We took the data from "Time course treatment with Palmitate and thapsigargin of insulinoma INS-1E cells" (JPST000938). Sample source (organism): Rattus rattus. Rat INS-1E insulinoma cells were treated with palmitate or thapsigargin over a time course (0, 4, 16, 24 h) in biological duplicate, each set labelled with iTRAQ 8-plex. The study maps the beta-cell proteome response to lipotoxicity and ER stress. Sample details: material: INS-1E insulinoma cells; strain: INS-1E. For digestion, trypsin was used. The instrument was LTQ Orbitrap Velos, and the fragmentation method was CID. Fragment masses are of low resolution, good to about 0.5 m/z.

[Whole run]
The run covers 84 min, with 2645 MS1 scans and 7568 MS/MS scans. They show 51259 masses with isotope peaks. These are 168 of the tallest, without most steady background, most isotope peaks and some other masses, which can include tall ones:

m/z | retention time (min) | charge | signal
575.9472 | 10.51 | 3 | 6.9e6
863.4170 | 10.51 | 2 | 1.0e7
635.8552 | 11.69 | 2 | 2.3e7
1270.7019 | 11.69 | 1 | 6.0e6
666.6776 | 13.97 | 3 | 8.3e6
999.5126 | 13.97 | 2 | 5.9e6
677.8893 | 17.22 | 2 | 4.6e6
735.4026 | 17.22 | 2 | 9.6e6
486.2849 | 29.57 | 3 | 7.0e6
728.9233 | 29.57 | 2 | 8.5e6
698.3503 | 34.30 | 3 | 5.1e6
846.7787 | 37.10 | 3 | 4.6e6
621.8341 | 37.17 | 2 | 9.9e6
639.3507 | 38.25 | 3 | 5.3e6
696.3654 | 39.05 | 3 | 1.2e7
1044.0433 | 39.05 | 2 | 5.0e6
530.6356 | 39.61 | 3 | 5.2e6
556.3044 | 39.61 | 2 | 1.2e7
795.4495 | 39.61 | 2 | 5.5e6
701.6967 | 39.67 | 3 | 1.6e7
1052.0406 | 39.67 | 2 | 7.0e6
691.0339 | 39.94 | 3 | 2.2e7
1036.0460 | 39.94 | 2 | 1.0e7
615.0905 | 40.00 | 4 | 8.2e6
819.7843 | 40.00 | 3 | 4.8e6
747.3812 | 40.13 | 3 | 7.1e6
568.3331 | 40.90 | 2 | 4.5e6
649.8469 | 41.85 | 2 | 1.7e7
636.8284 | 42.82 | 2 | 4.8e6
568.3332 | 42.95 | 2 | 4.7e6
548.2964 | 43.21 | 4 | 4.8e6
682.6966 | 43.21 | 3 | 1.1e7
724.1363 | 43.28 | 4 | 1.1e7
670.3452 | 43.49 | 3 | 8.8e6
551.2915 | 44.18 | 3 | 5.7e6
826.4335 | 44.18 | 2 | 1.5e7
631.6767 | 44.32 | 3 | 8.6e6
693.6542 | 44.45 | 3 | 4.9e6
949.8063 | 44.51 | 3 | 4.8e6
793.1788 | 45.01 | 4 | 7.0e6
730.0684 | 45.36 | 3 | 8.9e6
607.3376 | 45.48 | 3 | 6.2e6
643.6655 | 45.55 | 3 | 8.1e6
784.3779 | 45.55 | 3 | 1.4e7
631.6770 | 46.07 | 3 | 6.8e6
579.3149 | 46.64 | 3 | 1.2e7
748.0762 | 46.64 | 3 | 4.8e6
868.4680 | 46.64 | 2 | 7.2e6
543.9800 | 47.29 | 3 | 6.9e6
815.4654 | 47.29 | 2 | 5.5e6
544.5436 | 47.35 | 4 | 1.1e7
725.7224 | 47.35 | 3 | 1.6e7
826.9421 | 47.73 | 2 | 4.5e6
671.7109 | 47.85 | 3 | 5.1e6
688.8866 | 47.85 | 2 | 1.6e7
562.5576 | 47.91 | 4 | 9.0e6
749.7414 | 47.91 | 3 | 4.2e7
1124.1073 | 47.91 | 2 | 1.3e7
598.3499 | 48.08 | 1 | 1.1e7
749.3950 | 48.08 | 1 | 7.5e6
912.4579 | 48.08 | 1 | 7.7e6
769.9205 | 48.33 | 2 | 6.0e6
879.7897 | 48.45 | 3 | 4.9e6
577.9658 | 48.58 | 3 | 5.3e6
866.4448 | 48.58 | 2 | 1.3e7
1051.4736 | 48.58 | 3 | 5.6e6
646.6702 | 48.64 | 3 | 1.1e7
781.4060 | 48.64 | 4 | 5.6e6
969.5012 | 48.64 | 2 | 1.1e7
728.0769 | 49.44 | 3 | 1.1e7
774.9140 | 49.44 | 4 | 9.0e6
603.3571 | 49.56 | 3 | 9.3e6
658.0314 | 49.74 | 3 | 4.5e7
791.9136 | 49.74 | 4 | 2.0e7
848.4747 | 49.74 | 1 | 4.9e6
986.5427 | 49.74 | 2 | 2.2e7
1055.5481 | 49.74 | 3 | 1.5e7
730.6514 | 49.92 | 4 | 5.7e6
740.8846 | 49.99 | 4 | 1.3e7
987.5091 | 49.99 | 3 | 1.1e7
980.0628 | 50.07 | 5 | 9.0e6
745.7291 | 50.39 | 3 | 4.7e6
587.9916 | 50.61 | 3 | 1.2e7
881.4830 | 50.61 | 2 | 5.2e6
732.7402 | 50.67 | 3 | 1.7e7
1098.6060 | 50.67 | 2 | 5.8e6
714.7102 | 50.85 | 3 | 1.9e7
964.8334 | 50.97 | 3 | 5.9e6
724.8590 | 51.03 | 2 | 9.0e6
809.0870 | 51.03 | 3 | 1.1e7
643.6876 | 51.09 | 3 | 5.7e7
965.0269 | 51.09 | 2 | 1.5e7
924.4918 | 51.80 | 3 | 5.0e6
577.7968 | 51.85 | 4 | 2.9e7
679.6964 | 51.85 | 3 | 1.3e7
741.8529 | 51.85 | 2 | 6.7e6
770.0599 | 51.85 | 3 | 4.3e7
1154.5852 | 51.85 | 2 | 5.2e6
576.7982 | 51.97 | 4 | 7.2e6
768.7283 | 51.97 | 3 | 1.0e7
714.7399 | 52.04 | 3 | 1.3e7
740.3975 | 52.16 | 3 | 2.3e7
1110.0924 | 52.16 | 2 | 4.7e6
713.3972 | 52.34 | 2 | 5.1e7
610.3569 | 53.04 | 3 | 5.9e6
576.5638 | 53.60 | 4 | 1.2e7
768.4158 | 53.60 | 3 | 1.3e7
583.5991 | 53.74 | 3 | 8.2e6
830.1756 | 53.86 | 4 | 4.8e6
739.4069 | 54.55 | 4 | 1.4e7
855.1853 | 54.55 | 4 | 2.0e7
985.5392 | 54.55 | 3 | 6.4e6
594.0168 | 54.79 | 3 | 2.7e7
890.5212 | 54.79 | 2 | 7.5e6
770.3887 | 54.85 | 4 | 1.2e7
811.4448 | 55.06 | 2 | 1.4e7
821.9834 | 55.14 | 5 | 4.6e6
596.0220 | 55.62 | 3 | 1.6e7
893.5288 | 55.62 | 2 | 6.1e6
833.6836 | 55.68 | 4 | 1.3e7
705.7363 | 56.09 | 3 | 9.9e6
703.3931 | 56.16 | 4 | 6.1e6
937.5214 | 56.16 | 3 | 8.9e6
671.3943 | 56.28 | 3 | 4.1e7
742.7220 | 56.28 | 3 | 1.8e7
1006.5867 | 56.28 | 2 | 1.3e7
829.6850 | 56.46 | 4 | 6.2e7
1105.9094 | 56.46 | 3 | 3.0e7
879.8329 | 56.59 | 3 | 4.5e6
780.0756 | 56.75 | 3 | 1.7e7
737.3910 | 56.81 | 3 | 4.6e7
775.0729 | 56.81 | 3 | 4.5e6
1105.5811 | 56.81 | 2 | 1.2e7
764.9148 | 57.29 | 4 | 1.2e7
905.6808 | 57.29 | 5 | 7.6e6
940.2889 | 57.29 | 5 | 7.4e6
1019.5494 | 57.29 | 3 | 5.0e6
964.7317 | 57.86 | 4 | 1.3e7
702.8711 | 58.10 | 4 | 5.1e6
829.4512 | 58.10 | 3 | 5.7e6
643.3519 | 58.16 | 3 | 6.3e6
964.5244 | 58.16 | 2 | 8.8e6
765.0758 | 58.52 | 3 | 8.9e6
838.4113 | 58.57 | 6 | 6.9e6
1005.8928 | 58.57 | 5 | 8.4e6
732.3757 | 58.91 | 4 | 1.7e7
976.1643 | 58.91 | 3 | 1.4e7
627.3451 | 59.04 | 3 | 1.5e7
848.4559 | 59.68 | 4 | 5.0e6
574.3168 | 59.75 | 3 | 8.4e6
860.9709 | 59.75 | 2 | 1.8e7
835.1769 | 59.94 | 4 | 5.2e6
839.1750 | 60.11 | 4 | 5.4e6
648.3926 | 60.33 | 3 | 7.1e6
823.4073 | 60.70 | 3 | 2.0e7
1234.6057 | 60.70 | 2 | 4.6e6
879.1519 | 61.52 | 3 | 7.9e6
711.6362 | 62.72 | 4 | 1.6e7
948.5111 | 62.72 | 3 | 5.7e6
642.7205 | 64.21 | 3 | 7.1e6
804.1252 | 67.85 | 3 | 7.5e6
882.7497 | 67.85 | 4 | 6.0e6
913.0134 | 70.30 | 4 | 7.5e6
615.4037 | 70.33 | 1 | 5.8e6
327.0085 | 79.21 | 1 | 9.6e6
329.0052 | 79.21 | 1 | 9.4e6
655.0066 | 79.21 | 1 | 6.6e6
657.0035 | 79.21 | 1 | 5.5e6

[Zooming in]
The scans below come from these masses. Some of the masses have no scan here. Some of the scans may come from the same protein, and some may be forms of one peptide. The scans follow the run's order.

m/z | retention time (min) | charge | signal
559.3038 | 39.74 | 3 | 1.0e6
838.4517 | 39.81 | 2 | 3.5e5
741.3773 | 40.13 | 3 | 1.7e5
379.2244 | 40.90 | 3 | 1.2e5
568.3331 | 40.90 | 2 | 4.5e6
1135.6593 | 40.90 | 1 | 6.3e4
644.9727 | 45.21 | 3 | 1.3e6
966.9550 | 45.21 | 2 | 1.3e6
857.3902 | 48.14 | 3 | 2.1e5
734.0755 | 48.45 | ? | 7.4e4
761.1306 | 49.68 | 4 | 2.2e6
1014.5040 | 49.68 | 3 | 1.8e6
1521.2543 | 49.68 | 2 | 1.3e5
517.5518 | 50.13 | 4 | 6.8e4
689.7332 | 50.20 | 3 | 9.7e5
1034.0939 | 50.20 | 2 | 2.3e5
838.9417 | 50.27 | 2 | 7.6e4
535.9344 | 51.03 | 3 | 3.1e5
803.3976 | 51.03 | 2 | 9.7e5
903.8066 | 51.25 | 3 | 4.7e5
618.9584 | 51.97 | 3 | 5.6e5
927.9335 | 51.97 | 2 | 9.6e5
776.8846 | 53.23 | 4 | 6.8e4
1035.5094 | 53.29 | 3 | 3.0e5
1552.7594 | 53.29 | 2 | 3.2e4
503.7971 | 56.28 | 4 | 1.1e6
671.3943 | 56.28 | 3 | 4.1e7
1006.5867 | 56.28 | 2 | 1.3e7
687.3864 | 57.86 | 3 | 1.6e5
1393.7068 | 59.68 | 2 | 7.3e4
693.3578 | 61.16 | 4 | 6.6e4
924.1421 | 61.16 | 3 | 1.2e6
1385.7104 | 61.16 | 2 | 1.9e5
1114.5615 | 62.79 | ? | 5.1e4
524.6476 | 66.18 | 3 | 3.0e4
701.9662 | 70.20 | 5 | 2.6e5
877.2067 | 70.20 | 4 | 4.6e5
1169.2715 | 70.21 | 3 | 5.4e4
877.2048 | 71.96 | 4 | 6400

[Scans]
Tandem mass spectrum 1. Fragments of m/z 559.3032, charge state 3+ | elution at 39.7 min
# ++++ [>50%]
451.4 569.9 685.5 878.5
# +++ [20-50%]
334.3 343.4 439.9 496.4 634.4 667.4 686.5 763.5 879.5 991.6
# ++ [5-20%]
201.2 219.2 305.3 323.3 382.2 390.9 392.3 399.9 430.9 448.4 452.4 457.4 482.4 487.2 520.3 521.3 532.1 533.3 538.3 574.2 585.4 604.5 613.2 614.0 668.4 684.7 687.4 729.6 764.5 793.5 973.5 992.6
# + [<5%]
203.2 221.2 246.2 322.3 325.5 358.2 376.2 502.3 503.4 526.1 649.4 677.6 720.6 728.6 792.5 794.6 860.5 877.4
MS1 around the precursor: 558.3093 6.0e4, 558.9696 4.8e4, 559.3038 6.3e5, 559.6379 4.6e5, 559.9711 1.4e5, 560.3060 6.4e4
Peptide matches:
* (itraq8)-SELEDIM(ox)SK(itraq8)	99%
Source protein: Phosphatidylinositol 3,4,5-trisphosphate-dependent Rac exchanger 1 protein (Prex1, A0A8I6GLR6, Rattus norvegicus)
Interpreted peaks:
343.4: y3 2+
382.2: b4 2+
390.9: y4-H2O 2+
392.3: b1
399.9: y4 2+
430.9: b5-H2O 2+
439.9: b5 2+
451.4: y1
452.4: y1 iso1
457.4: y5 2+
496.4: b6 2+
521.3: b2
538.3: y2
569.9: b7 2+
604.5: b8-H2O 2+
613.2: b8 2+
634.4: b3
667.4: y3-H2O
685.5: y3
686.5: y3 iso1
763.5: b4
764.5: b4 iso1
860.5: b5-H2O
878.5: b5
879.5: b5 iso1
973.5: b6-H2O
991.6: b6
992.6: b6 iso1

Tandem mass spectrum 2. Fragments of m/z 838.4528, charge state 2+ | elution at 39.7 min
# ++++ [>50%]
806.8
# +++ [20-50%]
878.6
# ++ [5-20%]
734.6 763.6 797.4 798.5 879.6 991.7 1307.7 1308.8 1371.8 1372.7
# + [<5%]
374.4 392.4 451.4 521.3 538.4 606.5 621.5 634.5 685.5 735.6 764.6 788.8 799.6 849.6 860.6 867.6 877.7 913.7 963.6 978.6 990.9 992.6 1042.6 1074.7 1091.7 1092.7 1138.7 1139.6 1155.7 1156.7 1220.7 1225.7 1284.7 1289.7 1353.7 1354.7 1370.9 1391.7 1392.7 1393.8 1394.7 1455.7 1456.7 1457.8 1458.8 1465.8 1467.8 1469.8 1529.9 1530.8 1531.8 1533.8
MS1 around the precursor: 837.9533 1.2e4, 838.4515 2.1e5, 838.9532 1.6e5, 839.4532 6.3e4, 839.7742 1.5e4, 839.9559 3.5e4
Same neutral mass as scan 1, at another charge and at about the same time. Shared peaks include that scan's b2, b3, b4, b5, b6, y1, y2 and y3.
Peptide matches:
* (itraq8)-SELEDIM(ox)SK(itraq8)	99%
Source protein: Phosphatidylinositol 3,4,5-trisphosphate-dependent Rac exchanger 1 protein (Prex1, A0A8I6GLR6, Rattus norvegicus)
Interpreted peaks:
451.4: y1
521.3: b2
538.4: y2
634.5: b3
685.5: y3
763.6: b4
764.6: b4 iso1
798.5: y4
799.6: y4 iso1
878.6: b5
879.6: b5 iso1
913.7: y5
991.7: b6
992.6: b6 iso1
1042.6: y6
1155.7: y7
1156.7: y7 iso1
1225.7: b8

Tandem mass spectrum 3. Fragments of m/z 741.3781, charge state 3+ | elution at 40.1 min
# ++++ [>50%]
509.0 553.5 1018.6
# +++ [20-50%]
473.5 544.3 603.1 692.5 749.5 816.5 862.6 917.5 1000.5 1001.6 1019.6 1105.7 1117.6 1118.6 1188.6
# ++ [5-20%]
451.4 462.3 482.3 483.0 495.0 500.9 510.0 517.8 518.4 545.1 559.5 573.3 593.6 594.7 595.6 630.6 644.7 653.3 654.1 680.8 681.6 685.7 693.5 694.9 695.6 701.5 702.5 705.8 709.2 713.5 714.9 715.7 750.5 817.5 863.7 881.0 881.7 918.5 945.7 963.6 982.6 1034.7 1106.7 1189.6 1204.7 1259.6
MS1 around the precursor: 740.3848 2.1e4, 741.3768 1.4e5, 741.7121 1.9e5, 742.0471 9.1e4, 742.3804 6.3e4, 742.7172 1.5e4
Peptide matches: unassigned

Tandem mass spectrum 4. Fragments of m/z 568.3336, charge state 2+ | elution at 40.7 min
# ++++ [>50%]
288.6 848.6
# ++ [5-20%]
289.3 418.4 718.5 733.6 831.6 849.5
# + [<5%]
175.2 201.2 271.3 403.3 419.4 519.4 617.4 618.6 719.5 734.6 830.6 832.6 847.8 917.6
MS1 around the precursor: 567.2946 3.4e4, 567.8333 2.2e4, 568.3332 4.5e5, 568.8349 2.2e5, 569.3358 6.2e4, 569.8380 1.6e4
Peptide matches:
* (itraq8)-LTVDDIR	98%
Source protein: Succinyl-CoA:3-ketoacid coenzyme A transferase 1, mitochondrial (Oxct1, B2GV06, Rattus norvegicus) (or a close relative)
Interpreted peaks:
175.2: y1
271.3: y2-NH3
403.3: y3
418.4: b1
419.4: b1 iso1
519.4: b2
618.6: b3
718.5: y6
719.5: y6 iso1
733.6: b4
734.6: b4 iso1
830.6: b5-H2O
831.6: b5-NH3
832.6: b5-NH3 iso1
848.6: b5
849.5: b5 iso1

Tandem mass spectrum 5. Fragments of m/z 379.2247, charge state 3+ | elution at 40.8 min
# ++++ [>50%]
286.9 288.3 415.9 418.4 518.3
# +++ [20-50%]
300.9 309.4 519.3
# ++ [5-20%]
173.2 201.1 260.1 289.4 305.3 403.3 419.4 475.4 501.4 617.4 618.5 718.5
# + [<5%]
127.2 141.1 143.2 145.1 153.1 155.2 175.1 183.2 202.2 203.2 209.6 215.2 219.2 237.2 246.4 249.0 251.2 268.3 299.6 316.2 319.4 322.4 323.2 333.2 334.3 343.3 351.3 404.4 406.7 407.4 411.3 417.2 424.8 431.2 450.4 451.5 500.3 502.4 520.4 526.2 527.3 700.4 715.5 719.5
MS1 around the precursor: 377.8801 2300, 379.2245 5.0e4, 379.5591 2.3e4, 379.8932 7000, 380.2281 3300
The same neutral mass as scan 4, at another charge and at about the same time. The peaks in common include that scan's b1, y1, y3 and y6.
Peptide matches:
* (itraq8)-LTVDDIR	98%
Source protein: Succinyl-CoA:3-ketoacid coenzyme A transferase 1, mitochondrial (Oxct1, B2GV06, Rattus norvegicus) (or a close relative)
Interpreted peaks:
175.1: y1
260.1: y4 2+ or b2 2+
288.3: y2
309.4: y5 2+
403.3: y3
404.4: y3 iso1
415.9: b5-H2O 2+
418.4: b1
419.4: b1 iso1
501.4: b2-H2O
502.4: b2-H2O iso1
518.3: y4
519.3: y4 iso1
617.4: y5
715.5: b4-H2O
718.5: y6
719.5: y6 iso1

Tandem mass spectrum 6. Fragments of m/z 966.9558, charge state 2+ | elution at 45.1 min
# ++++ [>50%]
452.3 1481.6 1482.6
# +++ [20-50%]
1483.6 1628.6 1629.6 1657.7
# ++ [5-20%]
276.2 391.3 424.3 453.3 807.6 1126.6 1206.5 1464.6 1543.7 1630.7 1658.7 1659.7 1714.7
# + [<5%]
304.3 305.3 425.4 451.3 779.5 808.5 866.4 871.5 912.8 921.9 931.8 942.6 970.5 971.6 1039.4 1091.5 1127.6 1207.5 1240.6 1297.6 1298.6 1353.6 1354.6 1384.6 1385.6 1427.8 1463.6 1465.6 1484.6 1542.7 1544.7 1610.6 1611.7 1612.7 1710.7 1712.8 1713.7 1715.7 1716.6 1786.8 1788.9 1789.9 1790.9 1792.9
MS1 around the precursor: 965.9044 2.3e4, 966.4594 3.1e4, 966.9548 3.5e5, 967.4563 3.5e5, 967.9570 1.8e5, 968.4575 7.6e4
Peptide matches:
* (itraq8)-FPSGNYPSC(cam)LDDTR	99%
Source protein: Glutathione S-transferase LANCL1 (Lancl1, Q9QX69, Rattus norvegicus)
Interpreted peaks:
276.2: y2
391.3: y3
424.3: a1
452.3: b1
453.3: b1 iso1
807.6: b5
808.5: b5 iso1
866.4: y7
970.5: b6
971.6: b6 iso1
1240.6: y10
1384.6: y12
1385.6: y12 iso1
1427.8: b10
1463.6: y13-H2O
1464.6: y13-NH3
1465.6: y13-NH3 iso1
1481.6: y13
1482.6: y13 iso1
1542.7: b11
1657.7: b12
1658.7: b12 iso1

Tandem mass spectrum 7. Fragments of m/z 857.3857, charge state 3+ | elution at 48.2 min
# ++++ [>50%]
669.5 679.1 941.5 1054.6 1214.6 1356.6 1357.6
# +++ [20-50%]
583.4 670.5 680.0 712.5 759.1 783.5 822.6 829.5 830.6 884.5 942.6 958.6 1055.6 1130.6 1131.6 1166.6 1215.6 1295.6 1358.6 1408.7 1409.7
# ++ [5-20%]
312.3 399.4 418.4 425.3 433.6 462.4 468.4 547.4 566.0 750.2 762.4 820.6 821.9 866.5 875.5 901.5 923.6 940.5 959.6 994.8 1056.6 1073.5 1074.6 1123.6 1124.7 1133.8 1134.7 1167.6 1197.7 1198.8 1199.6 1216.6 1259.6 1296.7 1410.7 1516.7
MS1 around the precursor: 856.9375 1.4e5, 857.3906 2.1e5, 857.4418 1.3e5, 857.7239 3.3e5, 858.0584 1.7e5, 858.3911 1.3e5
Peptide matches:
* (itraq8)-YDEATGLC(cam)PEGDEC(cam)PFLHR	99%
Source protein: Unk zinc finger (Unk, D3ZV40, Rattus norvegicus)
Interpreted peaks:
312.3: y2
425.3: y3
468.4: b1
566.0: y9 2+
583.4: b2
669.5: y5
670.5: y5 iso1
679.1: y11 2+
712.5: b3
759.1: y12 2+
783.5: b4
829.5: y6
830.6: y6 iso1
866.5: b5-H2O
884.5: b5
923.6: b6-H2O
940.5: y7-H2O
941.5: b6
942.6: b6 iso1
958.6: y7
959.6: y7 iso1
994.8: y17 2+
1054.6: b7
1055.6: b7 iso1
1073.5: y8
1074.6: y8 iso1
1130.6: y9
1131.6: y9 iso1
1198.8: b18 2+
1214.6: b8
1215.6: b8 iso1
1259.6: y10
1356.6: y11
1357.6: y11 iso1
1516.7: y12

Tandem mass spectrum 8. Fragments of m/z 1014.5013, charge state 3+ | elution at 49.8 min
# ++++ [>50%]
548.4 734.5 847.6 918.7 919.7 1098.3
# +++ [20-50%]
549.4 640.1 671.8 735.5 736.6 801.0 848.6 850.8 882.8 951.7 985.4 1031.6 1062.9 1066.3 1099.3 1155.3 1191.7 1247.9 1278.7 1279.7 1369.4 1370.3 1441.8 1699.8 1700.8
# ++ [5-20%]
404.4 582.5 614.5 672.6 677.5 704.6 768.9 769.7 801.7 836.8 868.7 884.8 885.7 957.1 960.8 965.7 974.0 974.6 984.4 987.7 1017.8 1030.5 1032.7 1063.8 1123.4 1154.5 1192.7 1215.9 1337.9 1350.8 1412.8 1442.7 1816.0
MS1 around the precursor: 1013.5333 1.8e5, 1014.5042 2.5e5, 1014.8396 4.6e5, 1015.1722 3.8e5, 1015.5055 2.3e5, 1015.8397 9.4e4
Peptide matches:
* (itraq8)-VK(itraq8)EM(ox)DDEEYSC(cam)IALGEPLYR	99%
Source protein: PRKCA-binding protein (Pick1, Q9EP80, Rattus norvegicus)
Interpreted peaks:
404.4: b1
548.4: y4
549.4: y4 iso1
614.5: b5 2+
640.1: y11 2+
671.8: b6 2+
677.5: y5
734.5: y6
735.5: y6 iso1
801.0: b8 2+
836.8: b2
847.6: y7
848.6: y7 iso1
850.8: y14 2+
882.8: b9 2+
918.7: y8
919.7: y8 iso1
965.7: b3 or y16 2+
1031.6: y9
1032.7: y9 iso1
1062.9: b12 2+
1098.3: b13 2+
1154.5: b14 2+
1191.7: y10
1192.7: y10 iso1
1247.9: b16 2+
1278.7: y11
1279.7: y11 iso1
1441.8: y12
1442.7: y12 iso1
1699.8: y14
1700.8: y14 iso1

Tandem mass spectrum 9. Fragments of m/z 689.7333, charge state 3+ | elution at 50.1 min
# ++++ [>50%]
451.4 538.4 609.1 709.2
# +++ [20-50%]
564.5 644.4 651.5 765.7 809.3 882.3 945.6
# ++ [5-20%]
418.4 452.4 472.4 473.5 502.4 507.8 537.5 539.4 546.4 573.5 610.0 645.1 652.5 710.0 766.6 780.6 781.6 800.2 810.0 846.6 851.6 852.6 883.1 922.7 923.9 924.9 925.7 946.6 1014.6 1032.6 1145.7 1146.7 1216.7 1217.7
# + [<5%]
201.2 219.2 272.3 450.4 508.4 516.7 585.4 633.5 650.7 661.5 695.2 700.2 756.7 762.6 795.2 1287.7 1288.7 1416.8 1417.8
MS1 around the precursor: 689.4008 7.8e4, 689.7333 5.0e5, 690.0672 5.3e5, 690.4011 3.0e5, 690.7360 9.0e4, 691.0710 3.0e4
Peptide matches:
* (itraq8)-LQVDQSALQELSK(itraq8)	90%
Source protein: Spectrin repeat containing nuclear envelope protein 1 (Syne1, A0ABK0LBQ4, Rattus norvegicus)
Interpreted peaks:
418.4: b1
451.4: y1
452.4: y1 iso1
502.4: y6-H2O 2+
538.4: y2
539.4: y2 iso1
546.4: b2
633.5: y3-H2O
644.4: b9 2+
651.5: y3
652.5: y3 iso1
700.2: b10-H2O 2+
709.2: b10 2+
756.7: b11-H2O 2+
762.6: y4-H2O
765.7: b11 2+
780.6: y4
781.6: y4 iso1
800.2: b12-H2O 2+
809.3: b12 2+
1287.7: b9
1288.7: b9 iso1
1416.8: b10
1417.8: b10 iso1

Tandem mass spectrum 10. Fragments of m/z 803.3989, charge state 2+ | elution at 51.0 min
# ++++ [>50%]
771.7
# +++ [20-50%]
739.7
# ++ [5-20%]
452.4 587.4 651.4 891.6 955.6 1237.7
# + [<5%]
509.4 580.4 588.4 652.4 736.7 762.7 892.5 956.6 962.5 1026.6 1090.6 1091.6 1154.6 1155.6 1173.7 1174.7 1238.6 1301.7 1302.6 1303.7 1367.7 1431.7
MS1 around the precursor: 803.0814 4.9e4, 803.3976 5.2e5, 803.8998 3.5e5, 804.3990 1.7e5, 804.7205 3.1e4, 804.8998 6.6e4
Peptide matches:
* (itraq8)-FGAM(ox)LDM(ox)LTDR	90%
Source protein: CDP-diacylglycerol--inositol 3-phosphatidyltransferase (Cdipt, P70500, Rattus norvegicus)
Interpreted peaks:
452.4: b1
509.4: b2
580.4: b3
651.4: y5
652.4: y5 iso1
955.6: b6
956.6: b6 iso1
1026.6: y8
1154.6: y10
1155.6: y10 iso1
1431.7: b10

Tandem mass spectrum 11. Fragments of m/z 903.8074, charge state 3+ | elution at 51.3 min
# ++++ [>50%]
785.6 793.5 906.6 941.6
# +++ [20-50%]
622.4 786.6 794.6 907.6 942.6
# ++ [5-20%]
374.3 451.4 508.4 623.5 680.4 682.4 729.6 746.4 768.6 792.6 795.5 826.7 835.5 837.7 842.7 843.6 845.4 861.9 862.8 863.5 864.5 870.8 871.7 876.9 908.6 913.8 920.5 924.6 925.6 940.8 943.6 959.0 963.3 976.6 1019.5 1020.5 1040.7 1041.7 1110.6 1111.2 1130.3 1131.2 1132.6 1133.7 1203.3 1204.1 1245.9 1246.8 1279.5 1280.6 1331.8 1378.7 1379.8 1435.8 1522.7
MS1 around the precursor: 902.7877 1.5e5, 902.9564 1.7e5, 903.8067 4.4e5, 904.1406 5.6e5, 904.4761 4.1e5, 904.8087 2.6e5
Peptide matches:
* (itraq8)-DM(ox)IILPEM(diox)VGSMVGVYNGK(itraq8)	75%
* (itraq8)-DM(diox)IILPEMVGSM(ox)VGVYNGK(itraq8)	10%
Localization is not certain.
Source protein: Small ribosomal subunit protein uS19 (Rps15, P62845, Rattus norvegicus)
Interpreted peaks for the leading candidate:
451.4: y1
508.4: y2
622.4: y3
623.5: y3 iso1
680.4: b3
768.6: y4-NH3
785.6: y4
786.6: y4 iso1
793.5: b4
794.6: b4 iso1
826.7: b12-H2O 2+
835.5: b12 2+
906.6: b5
907.6: b5 iso1
913.8: b14 2+
924.6: y6-NH3
925.6: y6-NH3 iso1
941.6: y6
942.6: y6 iso1
959.0: y15 2+
963.3: b15 2+
1040.7: y7
1041.7: y7 iso1
1130.3: b18 2+
1132.6: b7
1133.7: b7 iso1

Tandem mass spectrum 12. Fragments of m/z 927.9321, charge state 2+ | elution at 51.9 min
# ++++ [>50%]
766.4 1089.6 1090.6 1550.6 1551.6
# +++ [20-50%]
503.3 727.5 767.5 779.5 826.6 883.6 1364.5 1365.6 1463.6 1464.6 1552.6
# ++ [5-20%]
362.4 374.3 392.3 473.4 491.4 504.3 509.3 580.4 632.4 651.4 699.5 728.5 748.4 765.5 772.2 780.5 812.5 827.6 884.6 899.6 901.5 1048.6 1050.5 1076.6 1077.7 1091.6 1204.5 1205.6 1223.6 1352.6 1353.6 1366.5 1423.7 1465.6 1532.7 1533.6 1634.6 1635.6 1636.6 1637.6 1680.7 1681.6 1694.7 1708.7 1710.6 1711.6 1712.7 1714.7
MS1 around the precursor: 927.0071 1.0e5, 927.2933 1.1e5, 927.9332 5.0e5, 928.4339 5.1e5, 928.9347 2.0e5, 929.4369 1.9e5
Peptide matches:
* (itraq8)-SVC(cam)DYFFEAQER	99%
Source protein: AP-3 complex subunit mu-2 (Ap3m2, P53678, Rattus norvegicus)
Interpreted peaks:
392.3: b1
473.4: b2-H2O
491.4: b2
503.3: y4
504.3: y4 iso1
632.4: y5
651.4: b3
748.4: b4-H2O
766.4: b4
767.5: b4 iso1
779.5: y6
780.5: y6 iso1
901.5: a5
1048.6: a6
1076.6: b6
1077.7: b6 iso1
1089.6: y8
1090.6: y8 iso1
1204.5: y9
1223.6: b7
1352.6: b8
1353.6: b8 iso1
1364.5: y10
1365.6: y10 iso1
1423.7: b9
1463.6: y11
1464.6: y11 iso1
1533.6: b10-H2O
1680.7: b11
1681.6: b11 iso1

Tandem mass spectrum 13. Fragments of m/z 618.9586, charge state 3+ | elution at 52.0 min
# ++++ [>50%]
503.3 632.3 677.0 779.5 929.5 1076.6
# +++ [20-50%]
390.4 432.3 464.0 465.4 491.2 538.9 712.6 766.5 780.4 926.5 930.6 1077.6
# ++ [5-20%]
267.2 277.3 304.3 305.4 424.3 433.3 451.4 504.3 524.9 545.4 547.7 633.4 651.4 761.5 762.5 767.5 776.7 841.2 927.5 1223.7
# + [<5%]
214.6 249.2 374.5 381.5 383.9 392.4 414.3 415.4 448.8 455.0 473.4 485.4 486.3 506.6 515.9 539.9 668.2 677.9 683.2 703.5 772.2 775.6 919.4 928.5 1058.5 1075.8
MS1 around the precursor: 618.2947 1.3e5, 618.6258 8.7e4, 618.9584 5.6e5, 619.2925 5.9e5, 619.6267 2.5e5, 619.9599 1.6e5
The same neutral mass as scan 12, at another charge and at about the same time. Recurring here: that scan's b1, b3, b4, b6, b7, y4, y5 and y6.
Peptide matches:
* (itraq8)-SVC(cam)DYFFEAQER	99%
Source protein: AP-3 complex subunit mu-2 (Ap3m2, P53678, Rattus norvegicus)
Interpreted peaks:
304.3: y2
390.4: y6 2+
392.4: b1
414.3: y3-H2O
432.3: y3
433.3: y3 iso1
464.0: y7 2+
465.4: b5 2+
473.4: b2-H2O
485.4: y4-H2O
486.3: y4-NH3
503.3: y4
504.3: y4 iso1
538.9: b6 2+
545.4: y8 2+
632.3: y5
651.4: b3
677.0: b8 2+
703.5: b9-H2O 2+
712.6: b9 2+
761.5: y6-H2O
766.5: b4
776.7: b10 2+
779.5: y6
780.4: y6 iso1
841.2: b11 2+
926.5: y7
927.5: y7 iso1
929.5: b5
930.6: b5 iso1
1076.6: b6
1077.6: b6 iso1
1223.7: b7

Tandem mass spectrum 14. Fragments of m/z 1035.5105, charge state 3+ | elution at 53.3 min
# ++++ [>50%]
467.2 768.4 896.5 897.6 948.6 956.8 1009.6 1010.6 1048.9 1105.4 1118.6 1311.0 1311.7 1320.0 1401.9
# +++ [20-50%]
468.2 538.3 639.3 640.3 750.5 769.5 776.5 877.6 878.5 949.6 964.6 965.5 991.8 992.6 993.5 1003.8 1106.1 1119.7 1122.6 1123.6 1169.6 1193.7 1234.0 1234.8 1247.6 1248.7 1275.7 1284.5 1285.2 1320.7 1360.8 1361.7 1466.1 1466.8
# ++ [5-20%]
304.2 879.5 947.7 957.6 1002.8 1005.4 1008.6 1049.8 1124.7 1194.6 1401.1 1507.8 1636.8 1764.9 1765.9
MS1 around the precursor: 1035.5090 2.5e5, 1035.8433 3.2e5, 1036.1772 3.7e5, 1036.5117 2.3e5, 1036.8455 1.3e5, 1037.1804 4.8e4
Peptide matches:
* (itraq8)-TNQQTAGLEIM(ox)EQM(ox)ALLQETAYER	99%
Source protein: Conserved oligomeric Golgi complex subunit 6 (Cog6, Q68FP9, Rattus norvegicus)
Interpreted peaks:
304.2: y2
467.2: y3
468.2: y3 iso1
538.3: y4
639.3: y5
768.4: y6
769.5: y6 iso1
776.5: b4
877.6: b5
896.5: y7
897.6: y7 iso1
947.7: b14-H2O 2+
948.6: b6
949.6: b6 iso1
956.8: b14 2+
991.8: b15 2+
1009.6: y8
1010.6: y8 iso1
1048.9: b16 2+
1105.4: b17 2+
1118.6: b8
1119.7: b8 iso1
1122.6: y9
1123.6: y9 iso1
1169.6: b18 2+
1193.7: y10
1194.6: y10 iso1
1234.0: b19 2+
1247.6: b9
1248.7: b9 iso1
1284.5: b20 2+
1320.0: b21 2+
1360.8: b10
1361.7: b10 iso1
1401.1: b22 2+
1466.1: b23 2+
1507.8: b11
1636.8: b12
1764.9: b13
1765.9: b13 iso1

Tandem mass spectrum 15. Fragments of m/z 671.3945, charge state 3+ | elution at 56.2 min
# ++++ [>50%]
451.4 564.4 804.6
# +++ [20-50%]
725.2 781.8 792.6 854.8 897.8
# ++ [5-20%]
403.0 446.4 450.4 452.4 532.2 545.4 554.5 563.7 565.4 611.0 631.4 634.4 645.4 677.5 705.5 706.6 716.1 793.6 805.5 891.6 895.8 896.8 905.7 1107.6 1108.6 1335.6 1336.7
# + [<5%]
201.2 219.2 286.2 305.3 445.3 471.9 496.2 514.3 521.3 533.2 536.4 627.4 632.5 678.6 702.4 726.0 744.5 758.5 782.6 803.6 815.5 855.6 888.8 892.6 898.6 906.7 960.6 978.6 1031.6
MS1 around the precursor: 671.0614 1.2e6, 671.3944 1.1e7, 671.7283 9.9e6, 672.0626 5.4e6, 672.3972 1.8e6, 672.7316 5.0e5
Peptide matches:
* (itraq8)-SELAVSSELDLLK(itraq8)	99%
Source protein: Galectin-3-binding protein (Lgals3bp, O70513, Rattus norvegicus)
Interpreted peaks:
446.4: b6 2+
451.4: y1
452.4: y1 iso1
521.3: b2
545.4: b8-H2O 2+
554.5: b8 2+
564.4: y2
565.4: y2 iso1
611.0: b9 2+
634.4: b3
677.5: y3
678.6: y3 iso1
705.5: b4
706.6: b4 iso1
725.2: b11 2+
781.8: b12 2+
792.6: y4
793.6: y4 iso1
804.6: b5
805.5: b5 iso1
891.6: b6
892.6: b6 iso1
905.7: y5
906.7: y5 iso1
960.6: b7-H2O
978.6: b7
1107.6: b8
1108.6: b8 iso1
1335.6: b10
1336.7: b10 iso1

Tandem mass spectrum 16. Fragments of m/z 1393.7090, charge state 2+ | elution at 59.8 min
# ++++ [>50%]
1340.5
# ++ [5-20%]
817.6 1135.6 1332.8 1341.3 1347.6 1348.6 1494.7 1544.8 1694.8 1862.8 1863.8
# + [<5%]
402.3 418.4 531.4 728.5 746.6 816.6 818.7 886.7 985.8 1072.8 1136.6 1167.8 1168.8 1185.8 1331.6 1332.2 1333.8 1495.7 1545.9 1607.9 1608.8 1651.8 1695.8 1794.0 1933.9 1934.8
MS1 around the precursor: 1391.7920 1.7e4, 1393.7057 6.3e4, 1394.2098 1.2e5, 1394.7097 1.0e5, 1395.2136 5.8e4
Peptide matches: no reliable match

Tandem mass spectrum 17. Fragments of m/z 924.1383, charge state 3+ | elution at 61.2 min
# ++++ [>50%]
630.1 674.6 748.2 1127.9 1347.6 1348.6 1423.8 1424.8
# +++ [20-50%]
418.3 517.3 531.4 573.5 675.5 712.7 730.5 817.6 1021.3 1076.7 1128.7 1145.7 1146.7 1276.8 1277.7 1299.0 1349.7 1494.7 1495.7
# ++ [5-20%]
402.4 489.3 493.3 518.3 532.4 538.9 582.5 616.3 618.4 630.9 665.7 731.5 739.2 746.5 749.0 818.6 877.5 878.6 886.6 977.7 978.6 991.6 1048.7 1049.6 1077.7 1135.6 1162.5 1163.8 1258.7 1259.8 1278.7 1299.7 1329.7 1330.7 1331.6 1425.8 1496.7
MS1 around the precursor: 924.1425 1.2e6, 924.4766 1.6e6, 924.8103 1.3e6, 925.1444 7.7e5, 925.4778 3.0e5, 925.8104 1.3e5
Peptide matches:
* (itraq8)-LISQAC(cam)VSIFPDSGNFNVDNIR	99%
Source protein: T-complex protein 1 subunit theta (Cct8, D4ACB8, Rattus norvegicus)
Interpreted peaks:
402.4: y3
418.3: b1
517.3: y4
518.3: y4 iso1
531.4: b2
532.4: b2 iso1
538.9: b7 2+
582.5: b8 2+
616.3: y5
618.4: b3
674.6: y12 2+
730.5: y6
731.5: y6 iso1
746.5: b4
748.2: y13 2+
817.6: b5
877.5: y7
977.7: y17 2+ or b6
991.6: y8
1021.3: b16 2+
1048.7: y9 or a7
1076.7: b7
1077.7: b7 iso1
1127.9: b18 2+
1135.6: y10 or a8
1145.7: b8-H2O
1163.8: b8
1258.7: b9-H2O
1259.8: b9-H2O iso1
1276.8: b9
1277.7: b9 iso1
1299.0: b21 2+
1329.7: y12-H2O
1330.7: y12-NH3
1331.6: y12-NH3 iso1
1347.6: y12
1348.6: y12 iso1
1423.8: b10
1424.8: b10 iso1
1494.7: y13
1495.7: y13 iso1

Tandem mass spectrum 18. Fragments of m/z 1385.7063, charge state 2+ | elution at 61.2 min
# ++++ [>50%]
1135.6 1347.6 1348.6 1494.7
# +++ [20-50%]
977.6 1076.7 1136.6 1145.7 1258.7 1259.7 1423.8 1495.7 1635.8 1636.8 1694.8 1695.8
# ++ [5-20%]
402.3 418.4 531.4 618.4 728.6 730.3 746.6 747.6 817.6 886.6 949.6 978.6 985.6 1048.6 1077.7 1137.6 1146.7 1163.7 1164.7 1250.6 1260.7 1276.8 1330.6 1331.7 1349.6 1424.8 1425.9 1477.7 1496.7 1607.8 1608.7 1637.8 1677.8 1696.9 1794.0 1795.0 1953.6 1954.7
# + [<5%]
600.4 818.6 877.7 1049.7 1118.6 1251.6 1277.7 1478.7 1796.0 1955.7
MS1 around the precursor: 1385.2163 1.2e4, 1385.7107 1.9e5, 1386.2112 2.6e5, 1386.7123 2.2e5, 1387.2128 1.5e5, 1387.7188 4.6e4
Same neutral mass as scan 17, in a different charge state and at about the same time. The peaks in common include that scan's b8, b9, b10, y3, y6, y7, y12 and y13.
Peptide matches:
* (itraq8)-LISQAC(cam)VSIFPDSGNFNVDNIR	99%
Source protein: T-complex protein 1 subunit theta (Cct8, D4ACB8, Rattus norvegicus)
Interpreted peaks:
402.3: y3
418.4: b1
531.4: b2
600.4: b3-H2O
618.4: b3
728.6: b4-H2O
730.3: y6
746.6: b4
747.6: b4 iso1
817.6: b5
818.6: b5 iso1
877.7: y7
949.6: a6
977.6: b6
978.6: b6 iso1
1048.6: y9 or a7
1076.7: b7
1077.7: b7 iso1
1118.6: y10-NH3
1135.6: y10
1136.6: y10 iso1
1145.7: b8-H2O
1163.7: b8
1164.7: b8 iso1
1250.6: y11
1251.6: y11 iso1
1258.7: b9-H2O
1276.8: b9
1277.7: b9 iso1
1330.6: y12-NH3
1331.7: y12-NH3 iso1
1347.6: y12
1348.6: y12 iso1
1423.8: b10
1424.8: b10 iso1
1477.7: y13-NH3
1478.7: y13-NH3 iso1
1494.7: y13
1495.7: y13 iso1
1607.8: y14
1608.7: y14 iso1
1635.8: b12
1636.8: b12 iso1
1677.8: y15-NH3
1694.8: y15
1695.8: y15 iso1
1794.0: y16

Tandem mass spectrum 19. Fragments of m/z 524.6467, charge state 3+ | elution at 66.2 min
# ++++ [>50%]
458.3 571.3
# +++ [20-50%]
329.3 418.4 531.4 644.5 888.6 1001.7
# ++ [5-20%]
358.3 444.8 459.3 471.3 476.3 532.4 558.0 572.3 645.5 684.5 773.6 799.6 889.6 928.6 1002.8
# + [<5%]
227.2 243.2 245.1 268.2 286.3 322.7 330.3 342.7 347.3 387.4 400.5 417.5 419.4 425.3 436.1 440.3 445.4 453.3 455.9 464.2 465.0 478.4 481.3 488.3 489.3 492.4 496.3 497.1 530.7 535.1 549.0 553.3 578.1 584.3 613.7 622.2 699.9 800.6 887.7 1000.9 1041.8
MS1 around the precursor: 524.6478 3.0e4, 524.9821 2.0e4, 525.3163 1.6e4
Peptide matches:
* (itraq8)-IILEHISTWR	98%
Source protein: COMM domain containing 9 (Commd9, Q3MIE7, Rattus norvegicus)
Interpreted peaks:
418.4: b1
419.4: b1 iso1
465.0: y7 2+
531.4: b2
578.1: y9 2+
644.5: b3
645.5: b3 iso1
773.6: b4
799.6: y6
800.6: y6 iso1
928.6: y7

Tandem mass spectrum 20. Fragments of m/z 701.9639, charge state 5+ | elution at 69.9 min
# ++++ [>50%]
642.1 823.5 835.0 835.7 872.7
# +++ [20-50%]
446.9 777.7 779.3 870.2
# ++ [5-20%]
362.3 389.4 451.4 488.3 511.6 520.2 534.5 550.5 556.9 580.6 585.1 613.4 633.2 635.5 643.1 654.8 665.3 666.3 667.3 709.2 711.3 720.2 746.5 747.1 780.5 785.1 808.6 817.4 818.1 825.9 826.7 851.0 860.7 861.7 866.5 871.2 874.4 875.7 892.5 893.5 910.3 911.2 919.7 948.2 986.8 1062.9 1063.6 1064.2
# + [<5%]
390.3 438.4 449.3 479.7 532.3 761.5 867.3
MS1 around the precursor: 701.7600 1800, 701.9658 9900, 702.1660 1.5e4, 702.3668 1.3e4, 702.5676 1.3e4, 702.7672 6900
Peptide matches:
* (itraq8)-GSTDNLM(ox)DDIERAVDDGVNTFK(itraq8)VLTR	99%
Source protein: T-complex protein 1 subunit theta (Cct8, D4ACB8, Rattus norvegicus)
Interpreted peaks:
362.3: b1
389.4: y3
449.3: b2
488.3: y4
532.3: b3-H2O
534.5: y6 2+
585.1: y7 2+
642.1: y8 2+
665.3: b4
666.3: b4 iso1
720.2: y10 2+
761.5: b5-H2O
777.7: y11 2+
779.3: b5
823.5: y19 3+
870.2: b13 2+
874.4: b6-H2O
892.5: b6
893.5: b6 iso1
919.7: b14 2+
1062.9: y16 2+ or b17 2+

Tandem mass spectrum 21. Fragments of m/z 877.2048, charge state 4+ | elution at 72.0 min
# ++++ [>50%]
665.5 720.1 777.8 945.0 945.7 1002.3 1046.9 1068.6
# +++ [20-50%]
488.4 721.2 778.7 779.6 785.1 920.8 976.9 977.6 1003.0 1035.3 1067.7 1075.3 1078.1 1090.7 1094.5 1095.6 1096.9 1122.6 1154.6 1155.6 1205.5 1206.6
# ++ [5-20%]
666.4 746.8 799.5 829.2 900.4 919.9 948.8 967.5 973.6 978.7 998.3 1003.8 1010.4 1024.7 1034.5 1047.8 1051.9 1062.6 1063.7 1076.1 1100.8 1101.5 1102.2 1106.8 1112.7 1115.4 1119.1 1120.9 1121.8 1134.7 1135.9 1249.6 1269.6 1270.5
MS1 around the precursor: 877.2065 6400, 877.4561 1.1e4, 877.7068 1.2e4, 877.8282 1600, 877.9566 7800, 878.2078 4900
The same neutral mass as scan 20, at another charge, but 2 min later. The peaks in common include scan 20's b4, b5, y4, y10 2+ and y11 2+.
Peptide matches:
* (itraq8)-GSTDNLM(ox)DDIERAVDDGVNTFK(itraq8)VLTR	99%
Source protein: T-complex protein 1 subunit theta (Cct8, D4ACB8, Rattus norvegicus)
Interpreted peaks:
488.4: y4
665.5: b4
666.4: b4 iso1
720.1: y10 2+
777.8: y11 2+
779.6: b5
785.1: y18 3+
919.9: b14 2+ or y14 2+
920.8: y5
998.3: y15 2+
1067.7: y6
1112.7: b18 2+
1119.1: y17 2+
1154.6: b8
1269.6: b9

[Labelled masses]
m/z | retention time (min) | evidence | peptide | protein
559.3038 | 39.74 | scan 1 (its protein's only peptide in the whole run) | (itraq8)-SELEDIM(ox)SK(itraq8) | Prex1 (rests on one peptide)
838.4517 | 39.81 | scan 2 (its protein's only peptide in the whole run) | (itraq8)-SELEDIM(ox)SK(itraq8) | Prex1 (rests on one peptide)
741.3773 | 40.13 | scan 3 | unlabelled | -
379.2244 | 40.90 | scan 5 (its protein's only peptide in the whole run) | (itraq8)-LTVDDIR | Oxct1 (or a close relative) (rests on one peptide)
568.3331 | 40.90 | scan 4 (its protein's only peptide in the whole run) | (itraq8)-LTVDDIR | Oxct1 (or a close relative) (rests on one peptide)
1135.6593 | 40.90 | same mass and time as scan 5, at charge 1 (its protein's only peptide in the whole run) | (itraq8)-LTVDDIR | Oxct1 (or a close relative) (rests on one peptide)
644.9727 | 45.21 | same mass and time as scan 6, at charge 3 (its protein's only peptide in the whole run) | (itraq8)-FPSGNYPSC(cam)LDDTR | Lancl1 (rests on one peptide)
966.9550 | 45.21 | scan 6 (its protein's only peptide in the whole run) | (itraq8)-FPSGNYPSC(cam)LDDTR | Lancl1 (rests on one peptide)
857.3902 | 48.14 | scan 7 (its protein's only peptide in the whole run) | (itraq8)-YDEATGLC(cam)PEGDEC(cam)PFLHR | Unk (rests on one peptide)
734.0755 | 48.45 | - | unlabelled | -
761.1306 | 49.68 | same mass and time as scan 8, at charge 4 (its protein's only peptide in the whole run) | (itraq8)-VK(itraq8)EM(ox)DDEEYSC(cam)IALGEPLYR | Pick1 (rests on one peptide)
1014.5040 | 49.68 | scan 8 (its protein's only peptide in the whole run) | (itraq8)-VK(itraq8)EM(ox)DDEEYSC(cam)IALGEPLYR | Pick1 (rests on one peptide)
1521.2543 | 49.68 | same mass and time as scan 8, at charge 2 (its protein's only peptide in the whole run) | (itraq8)-VK(itraq8)EM(ox)DDEEYSC(cam)IALGEPLYR | Pick1 (rests on one peptide)
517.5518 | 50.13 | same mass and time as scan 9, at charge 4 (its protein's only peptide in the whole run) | (itraq8)-LQVDQSALQELSK(itraq8) | Syne1 (rests on one peptide)
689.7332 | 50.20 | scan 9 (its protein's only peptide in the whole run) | (itraq8)-LQVDQSALQELSK(itraq8) | Syne1 (rests on one peptide)
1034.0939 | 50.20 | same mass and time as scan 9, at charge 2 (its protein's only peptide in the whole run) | (itraq8)-LQVDQSALQELSK(itraq8) | Syne1 (rests on one peptide)
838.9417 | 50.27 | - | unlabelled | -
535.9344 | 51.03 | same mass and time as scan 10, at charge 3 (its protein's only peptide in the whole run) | (itraq8)-FGAM(ox)LDM(ox)LTDR | Cdipt (rests on one peptide)
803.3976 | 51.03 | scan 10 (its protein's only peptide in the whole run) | (itraq8)-FGAM(ox)LDM(ox)LTDR | Cdipt (rests on one peptide)
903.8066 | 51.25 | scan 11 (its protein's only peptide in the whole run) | (itraq8)-DM(ox)IILPEM(diox)VGSMVGVYNGK(itraq8) (site uncertain) | Rps15 (rests on one peptide)
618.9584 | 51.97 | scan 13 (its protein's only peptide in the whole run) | (itraq8)-SVC(cam)DYFFEAQER | Ap3m2 (rests on one peptide)
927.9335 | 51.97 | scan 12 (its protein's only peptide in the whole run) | (itraq8)-SVC(cam)DYFFEAQER | Ap3m2 (rests on one peptide)
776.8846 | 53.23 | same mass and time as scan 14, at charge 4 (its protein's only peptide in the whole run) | (itraq8)-TNQQTAGLEIM(ox)EQM(ox)ALLQETAYER | Cog6 (rests on one peptide)
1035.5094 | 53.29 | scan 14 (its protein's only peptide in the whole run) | (itraq8)-TNQQTAGLEIM(ox)EQM(ox)ALLQETAYER | Cog6 (rests on one peptide)
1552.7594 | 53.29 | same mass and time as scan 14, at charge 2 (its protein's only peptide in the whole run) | (itraq8)-TNQQTAGLEIM(ox)EQM(ox)ALLQETAYER | Cog6 (rests on one peptide)
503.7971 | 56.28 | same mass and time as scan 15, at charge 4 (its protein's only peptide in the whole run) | (itraq8)-SELAVSSELDLLK(itraq8) | Lgals3bp (rests on one peptide)
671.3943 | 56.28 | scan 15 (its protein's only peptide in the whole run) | (itraq8)-SELAVSSELDLLK(itraq8) | Lgals3bp (rests on one peptide)
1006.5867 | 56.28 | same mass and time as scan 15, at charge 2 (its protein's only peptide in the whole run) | (itraq8)-SELAVSSELDLLK(itraq8) | Lgals3bp (rests on one peptide)
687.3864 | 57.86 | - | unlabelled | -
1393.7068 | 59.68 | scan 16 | unlabelled | -
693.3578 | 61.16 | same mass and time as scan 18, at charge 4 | (itraq8)-LISQAC(cam)VSIFPDSGNFNVDNIR | Cct8
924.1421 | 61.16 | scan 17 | (itraq8)-LISQAC(cam)VSIFPDSGNFNVDNIR | Cct8
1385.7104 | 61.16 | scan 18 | (itraq8)-LISQAC(cam)VSIFPDSGNFNVDNIR | Cct8
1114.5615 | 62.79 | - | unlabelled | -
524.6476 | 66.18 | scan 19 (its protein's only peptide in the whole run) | (itraq8)-IILEHISTWR | Commd9 (rests on one peptide)
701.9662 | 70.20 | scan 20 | (itraq8)-GSTDNLM(ox)DDIERAVDDGVNTFK(itraq8)VLTR | Cct8
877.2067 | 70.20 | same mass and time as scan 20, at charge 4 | (itraq8)-GSTDNLM(ox)DDIERAVDDGVNTFK(itraq8)VLTR | Cct8
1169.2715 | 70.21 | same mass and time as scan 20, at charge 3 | (itraq8)-GSTDNLM(ox)DDIERAVDDGVNTFK(itraq8)VLTR | Cct8
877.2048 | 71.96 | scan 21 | (itraq8)-GSTDNLM(ox)DDIERAVDDGVNTFK(itraq8)VLTR | Cct8

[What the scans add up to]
- Scans 17, 18, 20 and 21: 2 peptides of T-complex protein 1 subunit theta (Cct8, D4ACB8, Rattus norvegicus). These scans cover residues 182-203 and 379-404 of its 548 residues.